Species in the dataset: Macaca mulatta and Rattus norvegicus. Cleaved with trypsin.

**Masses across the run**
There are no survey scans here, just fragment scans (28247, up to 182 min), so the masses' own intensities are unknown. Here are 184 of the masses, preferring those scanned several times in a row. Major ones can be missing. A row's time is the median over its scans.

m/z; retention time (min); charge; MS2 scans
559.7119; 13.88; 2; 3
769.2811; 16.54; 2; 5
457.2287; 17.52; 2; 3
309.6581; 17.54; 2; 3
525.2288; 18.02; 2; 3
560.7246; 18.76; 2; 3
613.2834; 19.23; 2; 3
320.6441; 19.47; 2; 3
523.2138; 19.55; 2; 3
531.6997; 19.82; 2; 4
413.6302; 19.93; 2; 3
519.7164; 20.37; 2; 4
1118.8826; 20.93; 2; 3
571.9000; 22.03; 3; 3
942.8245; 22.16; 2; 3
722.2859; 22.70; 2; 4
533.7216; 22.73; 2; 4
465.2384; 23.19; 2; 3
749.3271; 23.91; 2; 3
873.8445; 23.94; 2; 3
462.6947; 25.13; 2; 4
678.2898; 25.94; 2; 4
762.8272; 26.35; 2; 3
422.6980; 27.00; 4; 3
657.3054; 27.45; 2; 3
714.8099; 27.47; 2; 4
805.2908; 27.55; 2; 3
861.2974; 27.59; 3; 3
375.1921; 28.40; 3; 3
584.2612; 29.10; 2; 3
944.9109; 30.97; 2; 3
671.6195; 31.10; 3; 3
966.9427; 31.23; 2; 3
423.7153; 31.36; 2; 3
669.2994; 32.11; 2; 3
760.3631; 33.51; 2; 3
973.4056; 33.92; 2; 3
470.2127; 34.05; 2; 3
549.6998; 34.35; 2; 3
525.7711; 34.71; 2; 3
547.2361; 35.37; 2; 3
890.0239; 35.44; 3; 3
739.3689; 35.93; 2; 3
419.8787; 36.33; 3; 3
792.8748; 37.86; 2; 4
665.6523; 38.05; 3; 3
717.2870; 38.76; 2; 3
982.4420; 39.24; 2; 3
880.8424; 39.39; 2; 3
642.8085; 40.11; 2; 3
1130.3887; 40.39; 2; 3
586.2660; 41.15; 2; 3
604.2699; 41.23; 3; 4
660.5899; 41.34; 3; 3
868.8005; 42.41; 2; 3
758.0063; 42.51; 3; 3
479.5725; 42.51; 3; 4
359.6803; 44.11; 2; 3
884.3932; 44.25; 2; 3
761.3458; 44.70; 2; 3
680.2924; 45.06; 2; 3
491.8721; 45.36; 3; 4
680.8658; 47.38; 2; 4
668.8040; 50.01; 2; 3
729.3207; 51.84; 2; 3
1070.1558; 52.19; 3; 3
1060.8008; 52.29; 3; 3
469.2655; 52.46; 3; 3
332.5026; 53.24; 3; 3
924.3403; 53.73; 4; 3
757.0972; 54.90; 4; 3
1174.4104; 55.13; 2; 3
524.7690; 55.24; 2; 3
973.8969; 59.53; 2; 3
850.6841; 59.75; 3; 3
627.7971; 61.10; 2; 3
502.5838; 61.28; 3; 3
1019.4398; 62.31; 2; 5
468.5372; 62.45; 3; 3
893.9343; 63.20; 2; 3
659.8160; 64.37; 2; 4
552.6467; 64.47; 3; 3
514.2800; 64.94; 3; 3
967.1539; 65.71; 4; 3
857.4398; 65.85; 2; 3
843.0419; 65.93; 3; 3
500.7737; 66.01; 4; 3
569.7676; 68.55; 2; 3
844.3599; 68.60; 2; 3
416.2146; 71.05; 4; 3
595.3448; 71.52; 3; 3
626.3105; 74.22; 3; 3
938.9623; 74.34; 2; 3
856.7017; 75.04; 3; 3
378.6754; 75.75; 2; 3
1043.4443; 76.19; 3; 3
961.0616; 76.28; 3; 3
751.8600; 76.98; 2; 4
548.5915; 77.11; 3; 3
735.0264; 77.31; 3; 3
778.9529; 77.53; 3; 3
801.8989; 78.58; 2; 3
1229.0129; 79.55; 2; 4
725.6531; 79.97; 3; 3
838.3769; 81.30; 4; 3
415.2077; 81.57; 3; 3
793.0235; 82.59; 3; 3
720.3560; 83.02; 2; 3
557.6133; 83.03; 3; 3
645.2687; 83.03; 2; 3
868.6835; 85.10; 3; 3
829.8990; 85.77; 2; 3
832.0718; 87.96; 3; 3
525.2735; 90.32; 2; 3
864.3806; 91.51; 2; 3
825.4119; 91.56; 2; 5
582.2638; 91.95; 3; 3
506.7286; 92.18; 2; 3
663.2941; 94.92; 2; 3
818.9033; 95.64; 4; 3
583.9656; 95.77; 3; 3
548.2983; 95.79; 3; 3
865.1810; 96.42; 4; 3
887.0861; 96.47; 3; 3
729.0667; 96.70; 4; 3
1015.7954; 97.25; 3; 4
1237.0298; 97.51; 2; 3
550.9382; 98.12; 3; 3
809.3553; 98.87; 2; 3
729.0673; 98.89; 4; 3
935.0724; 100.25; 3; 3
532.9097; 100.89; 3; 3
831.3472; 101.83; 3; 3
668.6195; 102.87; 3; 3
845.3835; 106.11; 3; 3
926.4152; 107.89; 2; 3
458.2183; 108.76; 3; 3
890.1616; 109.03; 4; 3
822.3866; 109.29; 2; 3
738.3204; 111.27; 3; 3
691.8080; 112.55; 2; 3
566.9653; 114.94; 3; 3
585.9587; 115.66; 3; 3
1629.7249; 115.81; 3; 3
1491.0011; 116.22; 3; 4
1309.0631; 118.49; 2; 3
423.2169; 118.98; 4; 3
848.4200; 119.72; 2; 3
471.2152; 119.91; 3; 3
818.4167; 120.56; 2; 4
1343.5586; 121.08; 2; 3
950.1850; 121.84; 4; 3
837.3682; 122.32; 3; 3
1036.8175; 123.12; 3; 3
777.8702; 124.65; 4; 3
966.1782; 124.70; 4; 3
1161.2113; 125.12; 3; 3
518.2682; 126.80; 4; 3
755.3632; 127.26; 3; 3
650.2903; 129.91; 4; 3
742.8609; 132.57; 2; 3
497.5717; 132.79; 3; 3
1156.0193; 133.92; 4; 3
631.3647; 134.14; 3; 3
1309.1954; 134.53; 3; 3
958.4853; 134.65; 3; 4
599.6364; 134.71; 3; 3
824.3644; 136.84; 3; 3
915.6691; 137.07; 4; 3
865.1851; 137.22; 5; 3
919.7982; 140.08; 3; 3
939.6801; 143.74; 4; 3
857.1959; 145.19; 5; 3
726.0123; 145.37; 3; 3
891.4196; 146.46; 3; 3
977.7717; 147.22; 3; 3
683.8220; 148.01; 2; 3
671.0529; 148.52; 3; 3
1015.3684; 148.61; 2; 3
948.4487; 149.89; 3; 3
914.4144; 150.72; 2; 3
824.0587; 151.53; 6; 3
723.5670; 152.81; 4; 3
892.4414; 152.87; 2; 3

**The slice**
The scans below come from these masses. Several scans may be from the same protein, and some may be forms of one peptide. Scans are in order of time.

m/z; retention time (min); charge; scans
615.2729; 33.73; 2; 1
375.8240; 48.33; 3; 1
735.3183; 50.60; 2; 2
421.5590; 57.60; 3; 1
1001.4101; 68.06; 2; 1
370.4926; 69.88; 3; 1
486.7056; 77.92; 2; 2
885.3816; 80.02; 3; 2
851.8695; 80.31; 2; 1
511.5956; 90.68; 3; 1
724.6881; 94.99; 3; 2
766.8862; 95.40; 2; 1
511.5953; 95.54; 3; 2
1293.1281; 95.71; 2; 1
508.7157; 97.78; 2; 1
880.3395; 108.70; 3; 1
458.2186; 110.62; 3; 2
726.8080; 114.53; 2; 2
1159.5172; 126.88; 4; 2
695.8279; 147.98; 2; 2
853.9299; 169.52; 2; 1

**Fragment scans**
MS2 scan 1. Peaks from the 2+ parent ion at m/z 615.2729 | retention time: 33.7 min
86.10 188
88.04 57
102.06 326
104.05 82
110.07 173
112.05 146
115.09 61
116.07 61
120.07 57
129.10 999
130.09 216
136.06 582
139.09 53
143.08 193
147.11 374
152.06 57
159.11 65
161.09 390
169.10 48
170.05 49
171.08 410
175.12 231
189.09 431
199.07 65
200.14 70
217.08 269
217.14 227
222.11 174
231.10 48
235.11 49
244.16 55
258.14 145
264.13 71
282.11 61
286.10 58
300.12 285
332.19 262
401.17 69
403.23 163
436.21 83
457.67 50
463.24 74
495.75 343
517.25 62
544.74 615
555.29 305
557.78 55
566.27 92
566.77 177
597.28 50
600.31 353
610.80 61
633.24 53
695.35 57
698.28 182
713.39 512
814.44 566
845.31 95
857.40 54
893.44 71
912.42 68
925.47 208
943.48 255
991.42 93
ID: TSETLS[+79.9663]QAGQK (confident, 99%)
Protein: Tumor protein D52 (TPD52, A0A5F7ZU92)
Annotated peaks: 147.11 is y1 +K; 332.19 is y3 +GQ; 403.23 is y4 +A; 698.28 is y6 +S[+79.9663]Q; 912.42 is y8 +TL; 189.09 is b2 +TS; 129.10 is y1-18; 130.09 is y1-17; 258.14 is y2-17; 600.31 is y6-98; 713.39 is y7-98; 814.44 is y8-98; 943.48 is y9-98; 171.08 is b2-18; 300.12 is b3-18; 401.17 is b4-18; 857.40 is b9-98; 161.09 is a2; 199.07 is int(SE-18); 217.08 is int(SE); 231.10 is int(ET); 86.10 is imm(L/I); 102.06 is imm(E)

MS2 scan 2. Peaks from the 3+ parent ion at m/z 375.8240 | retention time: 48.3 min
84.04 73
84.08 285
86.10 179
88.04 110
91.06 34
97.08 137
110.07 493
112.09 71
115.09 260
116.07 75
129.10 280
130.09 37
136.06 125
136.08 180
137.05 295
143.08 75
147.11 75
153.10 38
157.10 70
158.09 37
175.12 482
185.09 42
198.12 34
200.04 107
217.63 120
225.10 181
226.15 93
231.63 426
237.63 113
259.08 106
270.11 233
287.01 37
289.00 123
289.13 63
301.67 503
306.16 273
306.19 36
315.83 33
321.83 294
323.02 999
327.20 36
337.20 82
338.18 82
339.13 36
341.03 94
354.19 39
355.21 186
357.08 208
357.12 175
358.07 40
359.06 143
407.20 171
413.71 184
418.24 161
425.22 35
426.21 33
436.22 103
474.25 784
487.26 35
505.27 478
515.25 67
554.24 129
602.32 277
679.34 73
ID: HSIS[+79.9663]M[+15.9949]PAMR (confident, 99%)
Protein: Tumor protein D52 (TPD52, A0A5F7ZU92)
Annotated peaks: 175.12 is y1 +R; 306.16 is y2 +M; 474.25 is y4 +PA; 237.63 is y4^2; 225.10 is b2 +HS; 338.18 is b3 +I; 158.09 is y1-17; 289.13 is y2-17; 407.20 is b4-98; 554.24 is b5-98; 86.10 is imm(L/I); 110.07 is imm(H); 112.09 is imm(R-17)

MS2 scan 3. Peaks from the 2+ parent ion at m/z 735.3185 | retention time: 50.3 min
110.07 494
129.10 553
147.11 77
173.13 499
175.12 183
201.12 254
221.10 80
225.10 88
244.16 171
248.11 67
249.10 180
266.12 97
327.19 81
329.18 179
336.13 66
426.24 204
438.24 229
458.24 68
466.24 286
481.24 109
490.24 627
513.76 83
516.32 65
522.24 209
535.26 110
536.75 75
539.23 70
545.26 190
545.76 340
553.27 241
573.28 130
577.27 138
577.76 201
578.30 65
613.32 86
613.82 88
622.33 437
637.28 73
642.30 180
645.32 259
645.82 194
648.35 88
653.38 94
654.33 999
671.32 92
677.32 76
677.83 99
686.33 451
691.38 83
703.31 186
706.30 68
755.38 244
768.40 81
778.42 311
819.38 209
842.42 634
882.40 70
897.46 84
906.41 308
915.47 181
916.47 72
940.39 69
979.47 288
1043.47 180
ID: SIQHSIS[+79.9663]M[+15.9949]PAM[+15.9949]R (confident, 98%)
Protein: Tumor protein D52 (TPD52, A0A5F7ZU92)
Annotated peaks: 175.12 is y1 +R; 490.24 is y4 +PAM[+15.9949]; 637.28 is y5 +M[+15.9949]; 201.12 is b2 +SI; 329.18 is b3 +Q; 466.24 is b4 +H; 553.27 is b5 +S; 539.23 is b9^2; 426.24 is y4-64; 573.28 is y5-64; 706.30 is y6-98; 819.38 is y7-98; 906.41 is y8-98; 940.39 is y8-64; 1043.47 is y9-98; 522.24 is y9-98^2; 535.26 is b5-18; 648.35 is b6-18; 882.40 is b8-98; 173.13 is a2; 438.24 is a4; 686.33 is precursor-98^2; 703.31 is precursor-64^2; 110.07 is imm(H)

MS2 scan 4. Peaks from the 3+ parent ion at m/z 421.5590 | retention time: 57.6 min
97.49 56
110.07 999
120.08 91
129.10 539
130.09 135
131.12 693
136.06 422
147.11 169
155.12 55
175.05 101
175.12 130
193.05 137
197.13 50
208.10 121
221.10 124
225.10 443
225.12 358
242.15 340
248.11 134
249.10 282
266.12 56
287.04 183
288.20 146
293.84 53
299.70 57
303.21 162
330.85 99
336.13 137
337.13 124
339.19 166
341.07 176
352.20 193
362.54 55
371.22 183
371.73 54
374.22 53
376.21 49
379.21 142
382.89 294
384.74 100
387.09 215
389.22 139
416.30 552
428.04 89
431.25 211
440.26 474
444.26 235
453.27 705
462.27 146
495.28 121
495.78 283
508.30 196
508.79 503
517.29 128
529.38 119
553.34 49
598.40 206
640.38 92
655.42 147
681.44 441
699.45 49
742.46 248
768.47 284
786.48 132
ID: LQHSTS[+79.9663]ILRK (confident, 98%)
Protein: IQ motif and Sec7 domain ArfGEF 1 (IQSEC1, A0A5F7ZE49)
Annotated peaks: 147.11 is y1 +K; 303.21 is y2 +R; 416.30 is y3 +L; 529.38 is y4 +I; 242.15 is b2 +LQ; 379.21 is b3 +H; 129.10 is y1-18; 130.09 is y1-17; 598.40 is y5-98; 299.70 is y5-98^2; 699.45 is y6-98; 786.48 is y7-98; 462.27 is y8-98^2; 225.12 is b2-17; 110.07 is imm(H)

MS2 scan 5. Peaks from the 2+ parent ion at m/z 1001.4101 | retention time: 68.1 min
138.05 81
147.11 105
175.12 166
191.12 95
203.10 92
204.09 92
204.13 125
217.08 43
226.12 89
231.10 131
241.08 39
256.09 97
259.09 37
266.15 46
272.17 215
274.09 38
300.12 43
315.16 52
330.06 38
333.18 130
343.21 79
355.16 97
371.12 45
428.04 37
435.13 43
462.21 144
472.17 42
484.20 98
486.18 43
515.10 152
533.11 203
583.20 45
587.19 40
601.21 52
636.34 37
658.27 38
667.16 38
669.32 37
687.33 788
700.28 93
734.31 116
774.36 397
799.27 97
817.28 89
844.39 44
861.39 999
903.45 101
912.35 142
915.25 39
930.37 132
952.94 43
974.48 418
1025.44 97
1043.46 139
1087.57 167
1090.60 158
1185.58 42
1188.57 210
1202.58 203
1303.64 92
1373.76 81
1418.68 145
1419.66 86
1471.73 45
ID: TES[+79.9663]GEDTDLISSPQEEGK (fairly confident, 95%)
Protein: Trans-golgi network protein 2 (TGOLN2, A0A1D5QHS8)
Annotated peaks: 147.11 is y1 +K; 204.13 is y2 +G; 333.18 is y3 +E; 462.21 is y4 +E; 687.33 is y6 +PQ; 774.36 is y7 +S; 861.39 is y8 +S; 974.48 is y9 +I; 1087.57 is y10 +L; 1202.58 is y11 +D; 1303.64 is y12 +T; 1418.68 is y13 +D; 231.10 is b2 +TE; 915.25 is b8; 315.16 is y3-18; 669.32 is y6-18; 300.12 is b3-98; 486.18 is b5-98; 601.21 is b6-98; 817.28 is b8-98; 930.37 is b9-98; 1043.46 is b10-98; 203.10 is a2; 217.08 is int(DT); 226.12 is int(PQ); 241.08 is int(EE-18); 259.09 is int(EE); 355.16 is int(PQE); 484.20 is int(PQEE)

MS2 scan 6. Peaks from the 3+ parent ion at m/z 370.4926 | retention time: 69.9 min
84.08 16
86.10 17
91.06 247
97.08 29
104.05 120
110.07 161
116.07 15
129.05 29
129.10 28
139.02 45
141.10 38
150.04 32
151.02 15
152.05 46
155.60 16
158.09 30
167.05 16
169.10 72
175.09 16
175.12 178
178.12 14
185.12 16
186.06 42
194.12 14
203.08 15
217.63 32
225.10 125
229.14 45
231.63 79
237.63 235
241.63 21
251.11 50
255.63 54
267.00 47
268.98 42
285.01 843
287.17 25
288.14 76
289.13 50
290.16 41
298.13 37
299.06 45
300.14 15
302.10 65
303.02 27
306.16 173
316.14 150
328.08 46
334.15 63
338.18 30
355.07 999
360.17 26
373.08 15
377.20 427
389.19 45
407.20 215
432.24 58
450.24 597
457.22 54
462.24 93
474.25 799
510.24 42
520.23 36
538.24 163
Against scan 2, this peptide measures about 15.99 Da lighter. Shared peaks include that scan's b2, b3, y1, y2, y4 and y4^2.
ID: HSIS[+79.9663]MPAMR (confident, 99%)
Protein: Tumor protein D52 (TPD52, A0A5F7ZU92)
Annotated peaks: 175.12 is y1 +R; 306.16 is y2 +M; 377.20 is y3 +A; 474.25 is y4 +P; 237.63 is y4^2; 225.10 is b2 +HS; 338.18 is b3 +I; 158.09 is y1-17; 289.13 is y2-17; 360.17 is y3-17; 457.22 is y4-17; 407.20 is b4-98; 538.24 is b5-98; 300.14 is int(MPA); 86.10 is imm(L/I); 104.05 is imm(M); 110.07 is imm(H)

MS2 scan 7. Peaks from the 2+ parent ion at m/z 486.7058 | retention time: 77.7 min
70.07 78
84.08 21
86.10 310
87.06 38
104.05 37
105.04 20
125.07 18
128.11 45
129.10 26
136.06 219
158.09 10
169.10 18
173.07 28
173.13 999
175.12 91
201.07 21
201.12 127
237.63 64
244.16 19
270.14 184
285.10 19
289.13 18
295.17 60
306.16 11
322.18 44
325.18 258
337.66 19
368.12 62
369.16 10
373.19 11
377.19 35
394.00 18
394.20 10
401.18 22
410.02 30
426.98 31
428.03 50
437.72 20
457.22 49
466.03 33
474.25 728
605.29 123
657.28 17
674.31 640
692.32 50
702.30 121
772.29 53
Compared with scan 6, this peptide measures about 137.06 Da lighter. Recurring here: scan 6's y1, y2, y3, y4 and y4^2. Moved by the same mass: that scan's b3 to 201.12 (b2 here).
ID: SIS[+79.9663]MPAMR (confident, 99%)
Protein: Tumor protein D52 (TPD52, A0A5F7ZU92)
Annotated peaks: 175.12 is y1 +R; 306.16 is y2 +M; 377.19 is y3 +A; 474.25 is y4 +P; 237.63 is y4^2; 605.29 is y5 +M; 772.29 is y6 +S[+79.9663]; 201.12 is b2 +SI; 368.12 is b3 +S[+79.9663]; 158.09 is y1-17; 289.13 is y2-17; 457.22 is y4-17; 674.31 is y6-98; 337.66 is y6-98^2; 394.20 is y7-98^2; 270.14 is b3-98; 401.18 is b4-98; 173.13 is a2; 437.72 is precursor-98^2; 169.10 is int(PA); 70.07 is imm(P); 86.10 is imm(L/I); 104.05 is imm(M)

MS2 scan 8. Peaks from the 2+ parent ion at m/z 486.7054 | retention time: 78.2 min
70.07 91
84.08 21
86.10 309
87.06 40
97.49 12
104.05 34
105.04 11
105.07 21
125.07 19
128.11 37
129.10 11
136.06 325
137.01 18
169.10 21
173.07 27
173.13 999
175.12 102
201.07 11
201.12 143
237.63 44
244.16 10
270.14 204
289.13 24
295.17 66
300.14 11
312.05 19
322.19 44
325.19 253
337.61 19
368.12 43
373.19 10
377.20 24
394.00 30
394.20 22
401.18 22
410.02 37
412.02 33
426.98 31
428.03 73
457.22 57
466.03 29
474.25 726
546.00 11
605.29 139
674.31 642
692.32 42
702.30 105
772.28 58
The same precursor as scan 7. Recurring here: scan 7's b2, b3, y1, y3, y4, y4^2, y5 and y6.
ID: SIS[+79.9663]MPAMR (confident, 99%)
Protein: Tumor protein D52 (TPD52, A0A5F7ZU92)
Annotated peaks: 175.12 is y1 +R; 377.20 is y3 +AM; 474.25 is y4 +P; 237.63 is y4^2; 605.29 is y5 +M; 772.28 is y6 +S[+79.9663]; 201.12 is b2 +SI; 368.12 is b3 +S[+79.9663]; 289.13 is y2-17; 457.22 is y4-17; 674.31 is y6-98; 394.20 is y7-98^2; 270.14 is b3-98; 401.18 is b4-98; 173.13 is a2; 169.10 is int(PA); 300.14 is int(MPA); 70.07 is imm(P); 86.10 is imm(L/I); 104.05 is imm(M)

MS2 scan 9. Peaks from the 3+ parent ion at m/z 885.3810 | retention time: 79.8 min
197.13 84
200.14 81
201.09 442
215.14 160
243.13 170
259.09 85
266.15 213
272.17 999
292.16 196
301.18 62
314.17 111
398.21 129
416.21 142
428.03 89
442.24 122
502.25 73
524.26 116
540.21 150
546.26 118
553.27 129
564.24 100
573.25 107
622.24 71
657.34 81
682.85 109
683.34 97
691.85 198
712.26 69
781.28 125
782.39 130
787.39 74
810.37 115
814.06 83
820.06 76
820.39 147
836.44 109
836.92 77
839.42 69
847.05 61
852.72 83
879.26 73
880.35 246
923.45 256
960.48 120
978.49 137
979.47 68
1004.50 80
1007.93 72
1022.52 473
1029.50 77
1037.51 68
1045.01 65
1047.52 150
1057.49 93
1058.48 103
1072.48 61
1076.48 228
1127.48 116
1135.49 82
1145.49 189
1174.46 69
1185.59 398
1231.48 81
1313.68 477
ID: unidentified

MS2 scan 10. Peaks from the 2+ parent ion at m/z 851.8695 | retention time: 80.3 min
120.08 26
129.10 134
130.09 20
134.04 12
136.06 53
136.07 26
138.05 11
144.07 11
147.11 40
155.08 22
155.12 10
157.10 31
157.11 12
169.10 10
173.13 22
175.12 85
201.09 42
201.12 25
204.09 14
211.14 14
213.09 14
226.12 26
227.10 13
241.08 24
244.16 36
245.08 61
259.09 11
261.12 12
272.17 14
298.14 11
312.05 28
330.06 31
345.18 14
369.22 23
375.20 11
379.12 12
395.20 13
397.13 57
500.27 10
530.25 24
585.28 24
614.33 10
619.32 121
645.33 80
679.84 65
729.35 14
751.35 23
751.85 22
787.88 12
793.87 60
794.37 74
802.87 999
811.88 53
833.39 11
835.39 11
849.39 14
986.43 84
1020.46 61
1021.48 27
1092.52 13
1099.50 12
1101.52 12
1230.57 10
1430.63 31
ID: MDS[+79.9663]LRGQTDLMAER (confident, 99%)
Protein: Synaptic vesicle glycoprotein 2B (SV2B, F6VJM4)
Annotated peaks: 175.12 is y1 +R; 375.20 is y3 +AE; 619.32 is y5 +LM; 835.39 is y7 +TD; 645.33 is y11^2; 157.11 is y1-18; 679.84 is y12-98^2; 585.28 is b5-98; 986.43 is b9-98; 1430.63 is b13-98; 802.87 is precursor-98^2; 201.09 is int(AE)

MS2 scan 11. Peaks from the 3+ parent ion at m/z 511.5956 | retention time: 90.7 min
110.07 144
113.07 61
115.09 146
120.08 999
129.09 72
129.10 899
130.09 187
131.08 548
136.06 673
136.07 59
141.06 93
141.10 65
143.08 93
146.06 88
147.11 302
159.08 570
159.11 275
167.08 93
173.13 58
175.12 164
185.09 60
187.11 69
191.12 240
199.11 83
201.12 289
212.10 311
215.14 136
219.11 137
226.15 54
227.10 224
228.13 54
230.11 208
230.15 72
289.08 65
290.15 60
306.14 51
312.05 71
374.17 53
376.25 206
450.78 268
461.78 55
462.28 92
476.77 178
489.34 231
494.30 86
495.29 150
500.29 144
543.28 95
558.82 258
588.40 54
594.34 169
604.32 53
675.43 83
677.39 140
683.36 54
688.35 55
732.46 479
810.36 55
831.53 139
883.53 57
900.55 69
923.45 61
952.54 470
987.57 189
ID: ASAAFSS[+79.9663]VGSVITKK (fairly confident, 95%)
Protein: Tumor protein D52 (TPD52, A0A5F7ZU92)
Annotated peaks: 147.11 is y1 +K; 376.25 is y3 +TK; 489.34 is y4 +I; 588.40 is y5 +V; 732.46 is y7 +GS; 831.53 is y8 +V; 543.28 is y10^2 +SS[+79.9663]; 159.08 is b2 +AS; 230.11 is b3 +A; 129.10 is y1-18; 130.09 is y1-17; 900.55 is y9-98; 450.78 is y9-98^2; 494.30 is y10-98^2; 141.06 is b2-18; 212.10 is b3-18; 131.08 is a2; 115.09 is int(AA-28); 143.08 is int(AA); 159.11 is int(SV-28); 187.11 is int(SV); 191.12 is int(AF-28); 215.14 is int(IT); 219.11 is int(AF); 230.15 is int(TK); 290.15 is int(AAF); 306.14 is int(AFS); 120.08 is imm(F)

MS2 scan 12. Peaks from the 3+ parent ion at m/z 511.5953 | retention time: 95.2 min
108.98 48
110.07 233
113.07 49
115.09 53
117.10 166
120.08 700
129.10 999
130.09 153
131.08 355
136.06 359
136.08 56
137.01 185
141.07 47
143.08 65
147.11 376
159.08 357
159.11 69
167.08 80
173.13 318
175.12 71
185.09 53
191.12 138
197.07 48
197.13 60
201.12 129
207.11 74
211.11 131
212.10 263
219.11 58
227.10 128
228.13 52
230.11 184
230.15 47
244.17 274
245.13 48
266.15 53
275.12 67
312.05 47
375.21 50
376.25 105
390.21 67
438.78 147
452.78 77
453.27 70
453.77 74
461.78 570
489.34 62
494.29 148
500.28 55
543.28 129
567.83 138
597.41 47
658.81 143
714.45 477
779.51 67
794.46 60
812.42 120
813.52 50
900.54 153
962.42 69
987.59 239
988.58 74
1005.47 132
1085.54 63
Same precursor as scan 11, but 5 min later. A modification may sit on another residue here, which would move the fragments between the two sites. Recurring here: scan 11's b2, b3, y1, y3, y4 and y10^2.
ID: ASAAFSSVGS[+79.9663]VITKK (confident, 98%)
Protein: Tumor protein D52 (TPD52, A0A5F7ZU92)
Annotated peaks: 147.11 is y1 +K; 376.25 is y3 +TK; 489.34 is y4 +I; 812.42 is y7 +GS[+79.9663]V; 1085.54 is y10 +SSV; 543.28 is y10^2; 159.08 is b2 +AS; 230.11 is b3 +A; 129.10 is y1-18; 130.09 is y1-17; 714.45 is y7-98; 813.52 is y8-98; 900.54 is y9-98; 987.59 is y10-98; 494.29 is y10-98^2; 567.83 is y11-98^2; 141.07 is b2-18; 212.10 is b3-18; 131.08 is a2; 115.09 is int(AA-28); 143.08 is int(AA); 191.12 is int(AF-28); 219.11 is int(AF); 230.15 is int(TK); 120.08 is imm(F)

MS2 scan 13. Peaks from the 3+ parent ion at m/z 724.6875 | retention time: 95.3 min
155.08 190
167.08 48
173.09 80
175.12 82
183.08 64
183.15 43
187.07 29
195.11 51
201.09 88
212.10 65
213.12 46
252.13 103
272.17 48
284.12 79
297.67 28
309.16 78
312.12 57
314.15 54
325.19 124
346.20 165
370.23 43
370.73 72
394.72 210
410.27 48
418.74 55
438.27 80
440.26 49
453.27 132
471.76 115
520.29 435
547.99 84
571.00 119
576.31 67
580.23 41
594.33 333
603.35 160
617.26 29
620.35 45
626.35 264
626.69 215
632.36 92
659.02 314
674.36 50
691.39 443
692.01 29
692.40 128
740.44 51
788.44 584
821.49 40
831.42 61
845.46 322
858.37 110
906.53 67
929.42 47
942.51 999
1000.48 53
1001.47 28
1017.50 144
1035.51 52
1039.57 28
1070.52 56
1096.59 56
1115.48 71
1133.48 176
ID: LPNLSS[+79.9663]PSAEGPPGPPPGPAPR (leaning, 75%); alternatively LPNLS[+79.9663]SPSAEGPPGPPPGPAPR (doubtful, 15%); alternatively LPNLSSPS[+79.9663]AEGPPGPPPGPAPR (doubtful, 5%)
The fragments leave the site open.
Protein: Target of myb1 membrane trafficking protein (TOM1, F6QK45)
Annotated peaks for the first candidate: 175.12 is y1 +R; 272.17 is y2 +P; 440.26 is y4 +PA; 594.33 is y6 +PG; 297.67 is y6^2; 691.39 is y7 +P; 346.20 is y7^2; 788.44 is y8 +P; 394.72 is y8^2; 845.46 is y9 +G; 942.51 is y10 +P; 471.76 is y10^2; 1039.57 is y11 +P; 520.29 is y11^2; 1096.59 is y12 +G; 325.19 is b3 +LPN; 438.27 is b4 +L; 1133.48 is b11; 674.36 is y7-17; 858.37 is b8-18; 929.42 is b9-18; 1035.51 is b11-98; 1115.48 is b11-18; 183.15 is a2; 410.27 is a4; 155.08 is int(GP); 173.09 is int(AE-28); 183.08 is int(AE-18); 187.07 is int(EG); 195.11 is int(PP); 201.09 is int(AE); 212.10 is int(PN); 252.13 is int(GPP); 284.12 is int(EGP); 309.16 is int(GPPG)

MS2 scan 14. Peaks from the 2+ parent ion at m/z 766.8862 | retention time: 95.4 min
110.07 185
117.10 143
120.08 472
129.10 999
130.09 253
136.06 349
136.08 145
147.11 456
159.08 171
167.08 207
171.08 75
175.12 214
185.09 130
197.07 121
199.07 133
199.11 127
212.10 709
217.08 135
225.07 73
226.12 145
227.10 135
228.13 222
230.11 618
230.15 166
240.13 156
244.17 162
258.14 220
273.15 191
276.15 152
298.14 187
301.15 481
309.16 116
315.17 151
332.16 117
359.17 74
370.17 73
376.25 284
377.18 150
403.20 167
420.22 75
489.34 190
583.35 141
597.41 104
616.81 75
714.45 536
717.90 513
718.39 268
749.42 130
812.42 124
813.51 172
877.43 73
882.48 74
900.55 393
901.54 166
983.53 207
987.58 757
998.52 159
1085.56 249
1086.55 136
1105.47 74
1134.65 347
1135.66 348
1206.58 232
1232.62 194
Same neutral mass as scan 12, at another charge and at about the same time. Recurring here: scan 12's b2, b3, y1, y3, y4, y7 and y10.
ID: ASAAFSSVGS[+79.9663]VITKK (confident, 99%)
Protein: Tumor protein D52 (TPD52, A0A5F7ZU92)
Annotated peaks: 147.11 is y1 +K; 376.25 is y3 +TK; 489.34 is y4 +I; 812.42 is y7 +GS[+79.9663]V; 998.52 is y9 +SV; 1085.56 is y10 +S; 1232.62 is y11 +F; 616.81 is y11^2; 159.08 is b2 +AS; 230.11 is b3 +A; 301.15 is b4 +A; 129.10 is y1-18; 130.09 is y1-17; 714.45 is y7-98; 813.51 is y8-98; 900.55 is y9-98; 987.58 is y10-98; 1134.65 is y11-98; 212.10 is b3-18; 273.15 is a4; 717.90 is precursor-98^2; 230.15 is int(TK); 377.18 is int(SAAF); 120.08 is imm(F); 1135.66 is y11-98 13C

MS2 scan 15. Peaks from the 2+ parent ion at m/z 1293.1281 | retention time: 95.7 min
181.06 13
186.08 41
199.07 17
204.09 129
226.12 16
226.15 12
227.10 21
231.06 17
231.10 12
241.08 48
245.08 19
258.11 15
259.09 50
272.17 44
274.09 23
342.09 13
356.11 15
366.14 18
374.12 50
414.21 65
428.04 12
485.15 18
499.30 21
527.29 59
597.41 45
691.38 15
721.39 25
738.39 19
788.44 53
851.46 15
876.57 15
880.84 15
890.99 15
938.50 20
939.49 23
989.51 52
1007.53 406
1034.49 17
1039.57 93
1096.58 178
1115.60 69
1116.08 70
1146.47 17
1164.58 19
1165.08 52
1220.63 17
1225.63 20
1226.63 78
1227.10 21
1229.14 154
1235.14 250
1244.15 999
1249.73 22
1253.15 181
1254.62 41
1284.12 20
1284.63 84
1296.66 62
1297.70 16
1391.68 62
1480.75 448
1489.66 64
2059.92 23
ID: AADRLPNLSS[+79.9663]PSAEGPPGPPPGPAPR (confident, 99%)
Protein: Target of myb1 membrane trafficking protein (TOM1, F6QK45)
Annotated peaks: 272.17 is y2 +PR; 691.38 is y7; 788.44 is y8 +P; 1039.57 is y11 +PPG; 1096.58 is y12 +G; 1225.63 is y13 +E; 1296.66 is y14 +A; 1480.75 is y16 +PS; 1164.58 is y23^2; 258.11 is b3 +AAD; 414.21 is b4 +R; 527.29 is b5 +L; 738.39 is b7 +PN; 938.50 is b9 +LS; 1489.66 is b14; 1115.60 is y23-98^2; 1007.53 is b10-98; 1391.68 is b14-98; 499.30 is a5; 1244.15 is precursor-98^2; 1284.12 is precursor-18^2; 226.12 is int(GPA)

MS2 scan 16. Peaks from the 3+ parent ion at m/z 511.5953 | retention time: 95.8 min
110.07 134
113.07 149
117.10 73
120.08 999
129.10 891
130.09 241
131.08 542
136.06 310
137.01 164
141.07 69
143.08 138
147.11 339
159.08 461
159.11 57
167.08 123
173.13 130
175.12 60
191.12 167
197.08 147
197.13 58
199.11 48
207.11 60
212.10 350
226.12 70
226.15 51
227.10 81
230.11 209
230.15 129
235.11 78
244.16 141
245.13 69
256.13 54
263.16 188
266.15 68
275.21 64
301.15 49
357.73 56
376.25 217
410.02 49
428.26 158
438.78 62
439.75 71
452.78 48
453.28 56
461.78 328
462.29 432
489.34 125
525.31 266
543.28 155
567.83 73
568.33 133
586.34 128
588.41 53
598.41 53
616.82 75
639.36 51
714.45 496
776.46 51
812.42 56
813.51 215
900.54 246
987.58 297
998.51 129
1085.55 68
Same precursor as scan 12. Recurring here: scan 12's b2, b3, y1, y3, y4, y7, y10 and y10^2.
ID: ASAAFSSVGS[+79.9663]VITKK (confident, 99%)
Protein: Tumor protein D52 (TPD52, A0A5F7ZU92)
Annotated peaks: 147.11 is y1 +K; 275.21 is y2 +K; 376.25 is y3 +T; 489.34 is y4 +I; 588.41 is y5 +V; 812.42 is y7 +GS[+79.9663]; 998.51 is y9 +SV; 1085.55 is y10 +S; 543.28 is y10^2; 616.82 is y11^2 +F; 159.08 is b2 +AS; 230.11 is b3 +A; 301.15 is b4 +A; 129.10 is y1-18; 130.09 is y1-17; 714.45 is y7-98; 357.73 is y7-98^2; 813.51 is y8-98; 900.54 is y9-98; 987.58 is y10-98; 567.83 is y11-98^2; 141.07 is b2-18; 212.10 is b3-18; 131.08 is a2; 143.08 is int(AA); 207.11 is int(FS-28); 230.15 is int(TK); 235.11 is int(FS); 120.08 is imm(F)

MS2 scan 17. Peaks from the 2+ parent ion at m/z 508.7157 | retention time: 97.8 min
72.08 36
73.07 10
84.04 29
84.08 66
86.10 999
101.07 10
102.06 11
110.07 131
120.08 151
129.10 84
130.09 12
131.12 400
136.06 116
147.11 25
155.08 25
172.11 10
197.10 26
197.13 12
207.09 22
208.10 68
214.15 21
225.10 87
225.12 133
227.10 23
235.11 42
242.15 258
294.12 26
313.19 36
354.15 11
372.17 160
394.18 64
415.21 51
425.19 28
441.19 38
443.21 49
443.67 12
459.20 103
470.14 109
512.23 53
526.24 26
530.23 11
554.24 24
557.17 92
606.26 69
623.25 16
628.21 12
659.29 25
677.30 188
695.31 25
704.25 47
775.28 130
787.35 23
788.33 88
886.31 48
ID: LQAFSHS[+79.9663]F (confident, 98%)
Protein: Tumor protein D52 (TPD52, A0A5F7ZU92)
Annotated peaks: 470.14 is y3 +HS[+79.9663]F; 557.17 is y4 +S; 704.25 is y5 +F; 775.28 is y6 +A; 242.15 is b2 +LQ; 313.19 is b3 +A; 235.11 is y2-98; 372.17 is y3-98; 459.20 is y4-98; 606.26 is y5-98; 677.30 is y6-98; 886.31 is y7-17; 225.12 is b2-17; 214.15 is a2; 197.10 is int(SH-28); 207.09 is int(SH-18); 225.10 is int(SH); 84.04 is imm(Q-17); 86.10 is imm(L/I); 101.07 is imm(Q); 110.07 is imm(H); 120.08 is imm(F)

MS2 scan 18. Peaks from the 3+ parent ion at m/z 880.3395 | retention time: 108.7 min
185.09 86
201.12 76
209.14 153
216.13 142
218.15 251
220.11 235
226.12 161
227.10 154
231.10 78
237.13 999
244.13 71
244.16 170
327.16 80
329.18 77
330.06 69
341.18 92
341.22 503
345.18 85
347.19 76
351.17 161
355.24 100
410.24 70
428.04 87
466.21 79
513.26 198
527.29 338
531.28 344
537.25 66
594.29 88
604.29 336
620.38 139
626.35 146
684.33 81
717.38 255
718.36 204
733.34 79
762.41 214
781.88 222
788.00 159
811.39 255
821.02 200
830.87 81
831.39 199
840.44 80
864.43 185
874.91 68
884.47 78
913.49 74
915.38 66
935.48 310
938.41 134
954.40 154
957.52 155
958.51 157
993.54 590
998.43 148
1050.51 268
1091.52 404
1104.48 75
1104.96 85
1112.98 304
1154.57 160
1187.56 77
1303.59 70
ID: VHNDAQS[+79.9663]FDY[+79.9663]DHDAFLGAEEAK (confident, 99%)
Protein: Calumenin (CALU, F6ZZ73)
Annotated peaks: 218.15 is y2 +AK; 347.19 is y3 +E; 604.29 is y6 +GAE; 717.38 is y7 +L; 935.48 is y9 +AF; 1050.51 is y10 +D; 1187.56 is y11 +H; 594.29 is y11^2; 237.13 is b2 +VH; 351.17 is b3 +N; 466.21 is b4 +D; 537.25 is b5 +A; 201.12 is y2-17; 329.18 is y3-18; 209.14 is a2

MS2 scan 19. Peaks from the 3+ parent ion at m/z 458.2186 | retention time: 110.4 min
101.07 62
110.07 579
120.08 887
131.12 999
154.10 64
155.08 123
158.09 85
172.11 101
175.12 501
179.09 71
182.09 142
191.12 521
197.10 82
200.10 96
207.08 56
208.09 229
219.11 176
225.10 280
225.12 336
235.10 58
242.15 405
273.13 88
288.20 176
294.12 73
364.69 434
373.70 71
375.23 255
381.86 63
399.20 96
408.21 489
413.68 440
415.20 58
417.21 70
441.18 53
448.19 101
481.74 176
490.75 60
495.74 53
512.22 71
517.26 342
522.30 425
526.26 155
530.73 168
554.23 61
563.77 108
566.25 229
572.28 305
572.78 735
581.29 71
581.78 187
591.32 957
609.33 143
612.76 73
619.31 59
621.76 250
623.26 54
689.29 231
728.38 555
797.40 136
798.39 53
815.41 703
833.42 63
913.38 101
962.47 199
ID: LQAFSHS[+79.9663]FSIR (confident, 99%)
Protein: Tumor protein D52 (TPD52, A0A5F7ZU92)
Annotated peaks: 175.12 is y1 +R; 288.20 is y2 +I; 375.23 is y3 +S; 522.30 is y4 +F; 689.29 is y5 +S[+79.9663]; 413.68 is y6^2 +H; 913.38 is y7 +S; 530.73 is y8^2 +F; 566.25 is y9^2 +A; 242.15 is b2 +LQ; 158.09 is y1-17; 591.32 is y5-98; 728.38 is y6-98; 364.69 is y6-98^2; 815.41 is y7-98; 408.21 is y7-98^2; 448.19 is y7-18^2; 962.47 is y8-98; 481.74 is y8-98^2; 517.26 is y9-98^2; 581.29 is y10-98^2; 621.76 is y10-17^2; 225.12 is b2-17; 172.11 is int(QA-28); 191.12 is int(AF-28); 197.10 is int(SH-28); 200.10 is int(QA); 207.08 is int(SH-18); 219.11 is int(AF); 225.10 is int(SH); 235.10 is int(FS); 101.07 is imm(Q); 110.07 is imm(H); 120.08 is imm(F)

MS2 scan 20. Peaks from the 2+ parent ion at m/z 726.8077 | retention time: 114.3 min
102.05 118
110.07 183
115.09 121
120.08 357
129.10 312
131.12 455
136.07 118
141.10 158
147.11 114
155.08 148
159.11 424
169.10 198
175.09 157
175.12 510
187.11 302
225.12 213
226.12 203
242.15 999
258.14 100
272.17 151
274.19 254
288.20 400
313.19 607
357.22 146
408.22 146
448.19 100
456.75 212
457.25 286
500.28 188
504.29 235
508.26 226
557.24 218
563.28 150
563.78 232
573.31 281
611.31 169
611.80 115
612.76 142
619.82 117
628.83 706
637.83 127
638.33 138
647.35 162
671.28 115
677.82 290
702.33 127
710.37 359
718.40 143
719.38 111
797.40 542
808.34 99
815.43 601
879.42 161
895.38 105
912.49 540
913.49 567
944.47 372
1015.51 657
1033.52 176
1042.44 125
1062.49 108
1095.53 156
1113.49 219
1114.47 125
Relative to scan 19, the neutral mass is about 79.97 Da heavier. Recurring here: scan 19's b2, y1 and y2.
ID: LQAFSHS[+79.9663]FS[+79.9663]IR (leaning, 80%); alternatively LQAFS[+79.9663]HSFS[+79.9663]IR (doubtful, 15%)
The fragments leave the site open.
Protein: Tumor protein D52 (TPD52, A0A5F7ZU92)
Annotated peaks for the first candidate: 175.12 is y1 +R; 288.20 is y2 +I; 242.15 is b2 +LQ; 313.19 is b3 +A; 357.22 is y3-98; 504.29 is y4-98; 671.28 is y5-98; 808.34 is y6-98; 895.38 is y7-98; 448.19 is y7-98^2; 1042.44 is y8-98; 1113.49 is y9-98; 557.24 is y9-98^2; 225.12 is b2-17; 677.82 is precursor-98^2; 110.07 is imm(H); 120.08 is imm(F)

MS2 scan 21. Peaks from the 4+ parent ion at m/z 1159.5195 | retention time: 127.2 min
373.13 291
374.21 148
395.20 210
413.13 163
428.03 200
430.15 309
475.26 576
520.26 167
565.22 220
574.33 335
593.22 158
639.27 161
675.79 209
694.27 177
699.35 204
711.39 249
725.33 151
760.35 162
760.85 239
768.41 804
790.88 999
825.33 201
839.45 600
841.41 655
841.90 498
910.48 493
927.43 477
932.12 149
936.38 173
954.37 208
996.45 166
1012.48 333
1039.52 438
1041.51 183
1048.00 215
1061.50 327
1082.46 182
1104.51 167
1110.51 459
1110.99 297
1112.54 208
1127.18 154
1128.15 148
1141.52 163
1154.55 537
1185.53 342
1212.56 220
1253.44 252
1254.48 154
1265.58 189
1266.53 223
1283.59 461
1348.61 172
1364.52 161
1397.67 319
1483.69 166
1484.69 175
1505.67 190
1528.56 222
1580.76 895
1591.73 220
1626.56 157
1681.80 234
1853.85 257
ID: no reliable match

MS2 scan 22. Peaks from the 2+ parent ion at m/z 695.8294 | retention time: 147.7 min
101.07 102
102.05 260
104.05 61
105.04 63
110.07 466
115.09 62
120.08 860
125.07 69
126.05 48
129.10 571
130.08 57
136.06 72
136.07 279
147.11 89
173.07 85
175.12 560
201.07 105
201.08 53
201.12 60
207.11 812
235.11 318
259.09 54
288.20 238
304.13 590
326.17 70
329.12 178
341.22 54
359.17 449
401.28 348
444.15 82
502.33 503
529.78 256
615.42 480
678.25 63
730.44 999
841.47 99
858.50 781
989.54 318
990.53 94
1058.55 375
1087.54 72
ID: SFS[+79.9663]MQDLTLIR (fairly confident, 90%)
Protein: Receptor expression-enhancing protein (REEP2, A0A5F8ANZ4)
Annotated peaks: 175.12 is y1 +R; 288.20 is y2 +I; 401.28 is y3 +L; 502.33 is y4 +T; 615.42 is y5 +L; 730.44 is y6 +D; 858.50 is y7 +Q; 989.54 is y8 +M; 235.11 is b2 +SF; 841.47 is y7-17; 1058.55 is y9-98; 529.78 is y9-98^2; 304.13 is b3-98; 678.25 is b6-98; 207.11 is a2; 101.07 is imm(Q); 104.05 is imm(M); 120.08 is imm(F)

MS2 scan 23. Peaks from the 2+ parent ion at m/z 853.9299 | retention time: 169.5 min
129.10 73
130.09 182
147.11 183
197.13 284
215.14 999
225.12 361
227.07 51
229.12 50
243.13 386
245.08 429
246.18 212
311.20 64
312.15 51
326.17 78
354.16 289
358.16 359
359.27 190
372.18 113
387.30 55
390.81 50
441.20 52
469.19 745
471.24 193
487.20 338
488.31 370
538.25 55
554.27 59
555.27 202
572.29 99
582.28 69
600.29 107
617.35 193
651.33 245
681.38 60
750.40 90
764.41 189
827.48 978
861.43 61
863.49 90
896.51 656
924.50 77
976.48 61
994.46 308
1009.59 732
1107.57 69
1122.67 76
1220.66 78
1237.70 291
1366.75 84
ID: ELEDLLS[+79.9663]PLEELVK (confident, 99%)
Protein: Nuclear pore glycoprotein p62 (NUP62, F6ZN69)
Annotated peaks: 147.11 is y1 +K; 246.18 is y2 +V; 359.27 is y3 +L; 488.31 is y4 +E; 617.35 is y5 +E; 827.48 is y7 +PL; 1107.57 is y9 +LS[+79.9663]; 1220.66 is y10 +L; 243.13 is b2 +EL; 372.18 is b3 +E; 487.20 is b4 +D; 600.29 is b5 +L; 129.10 is y1-18; 130.09 is y1-17; 896.51 is y8-98; 976.48 is y8-18; 1009.59 is y9-98; 1122.67 is y10-98; 1237.70 is y11-98; 1366.75 is y12-98; 225.12 is b2-18; 354.16 is b3-18; 469.19 is b4-18; 582.28 is b5-18; 215.14 is a2; 572.29 is a5; 227.07 is int(ED-18); 229.12 is int(DL); 245.08 is int(ED); 358.16 is int(LED); 471.24 is int(LEDL); 681.38 is int(PLEELV)

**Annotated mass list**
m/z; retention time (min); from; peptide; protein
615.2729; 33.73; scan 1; TSETLS[+79.9663]QAGQK; TPD52
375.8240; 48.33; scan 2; HSIS[+79.9663]M[+15.9949]PAMR; TPD52
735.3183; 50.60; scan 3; SIQHSIS[+79.9663]M[+15.9949]PAM[+15.9949]R; TPD52
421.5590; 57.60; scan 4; LQHSTS[+79.9663]ILRK; IQSEC1
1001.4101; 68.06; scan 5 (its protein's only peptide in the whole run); TES[+79.9663]GEDTDLISSPQEEGK; TGOLN2 (rests on one peptide)
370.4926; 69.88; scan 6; HSIS[+79.9663]MPAMR; TPD52
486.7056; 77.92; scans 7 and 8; SIS[+79.9663]MPAMR; TPD52
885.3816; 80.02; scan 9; unknown; -
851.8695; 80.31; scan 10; MDS[+79.9663]LRGQTDLMAER; SV2B
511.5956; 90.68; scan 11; ASAAFSS[+79.9663]VGSVITKK; TPD52
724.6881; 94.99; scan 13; LPNLSS[+79.9663]PSAEGPPGPPPGPAPR (site uncertain); TOM1
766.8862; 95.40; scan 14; ASAAFSSVGS[+79.9663]VITKK; TPD52
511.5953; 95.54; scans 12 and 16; ASAAFSSVGS[+79.9663]VITKK; TPD52
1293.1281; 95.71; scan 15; AADRLPNLSS[+79.9663]PSAEGPPGPPPGPAPR; TOM1
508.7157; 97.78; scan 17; LQAFSHS[+79.9663]F; TPD52
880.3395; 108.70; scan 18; VHNDAQS[+79.9663]FDY[+79.9663]DHDAFLGAEEAK; CALU
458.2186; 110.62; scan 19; LQAFSHS[+79.9663]FSIR; TPD52
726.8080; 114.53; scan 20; LQAFSHS[+79.9663]FS[+79.9663]IR (site uncertain); TPD52
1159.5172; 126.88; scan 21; unknown; -
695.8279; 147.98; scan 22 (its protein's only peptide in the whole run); SFS[+79.9663]MQDLTLIR; REEP2 (rests on one peptide)
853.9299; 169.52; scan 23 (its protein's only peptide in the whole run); ELEDLLS[+79.9663]PLEELVK; NUP62 (rests on one peptide)

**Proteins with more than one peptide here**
- Scans 1, 2, 3, 6, 7, 8, 11, 12, 14, 16, 17, 19 and 20: 7 peptides of Tumor protein D52 (TPD52, A0A5F7ZU92). These scans cover residues 252-277 and 283-305 of its 360 residues.
- Scans 13 and 15: 2 peptides of Target of myb1 membrane trafficking protein (TOM1, F6QK45). These scans cover residues 504-529 of its 543 residues.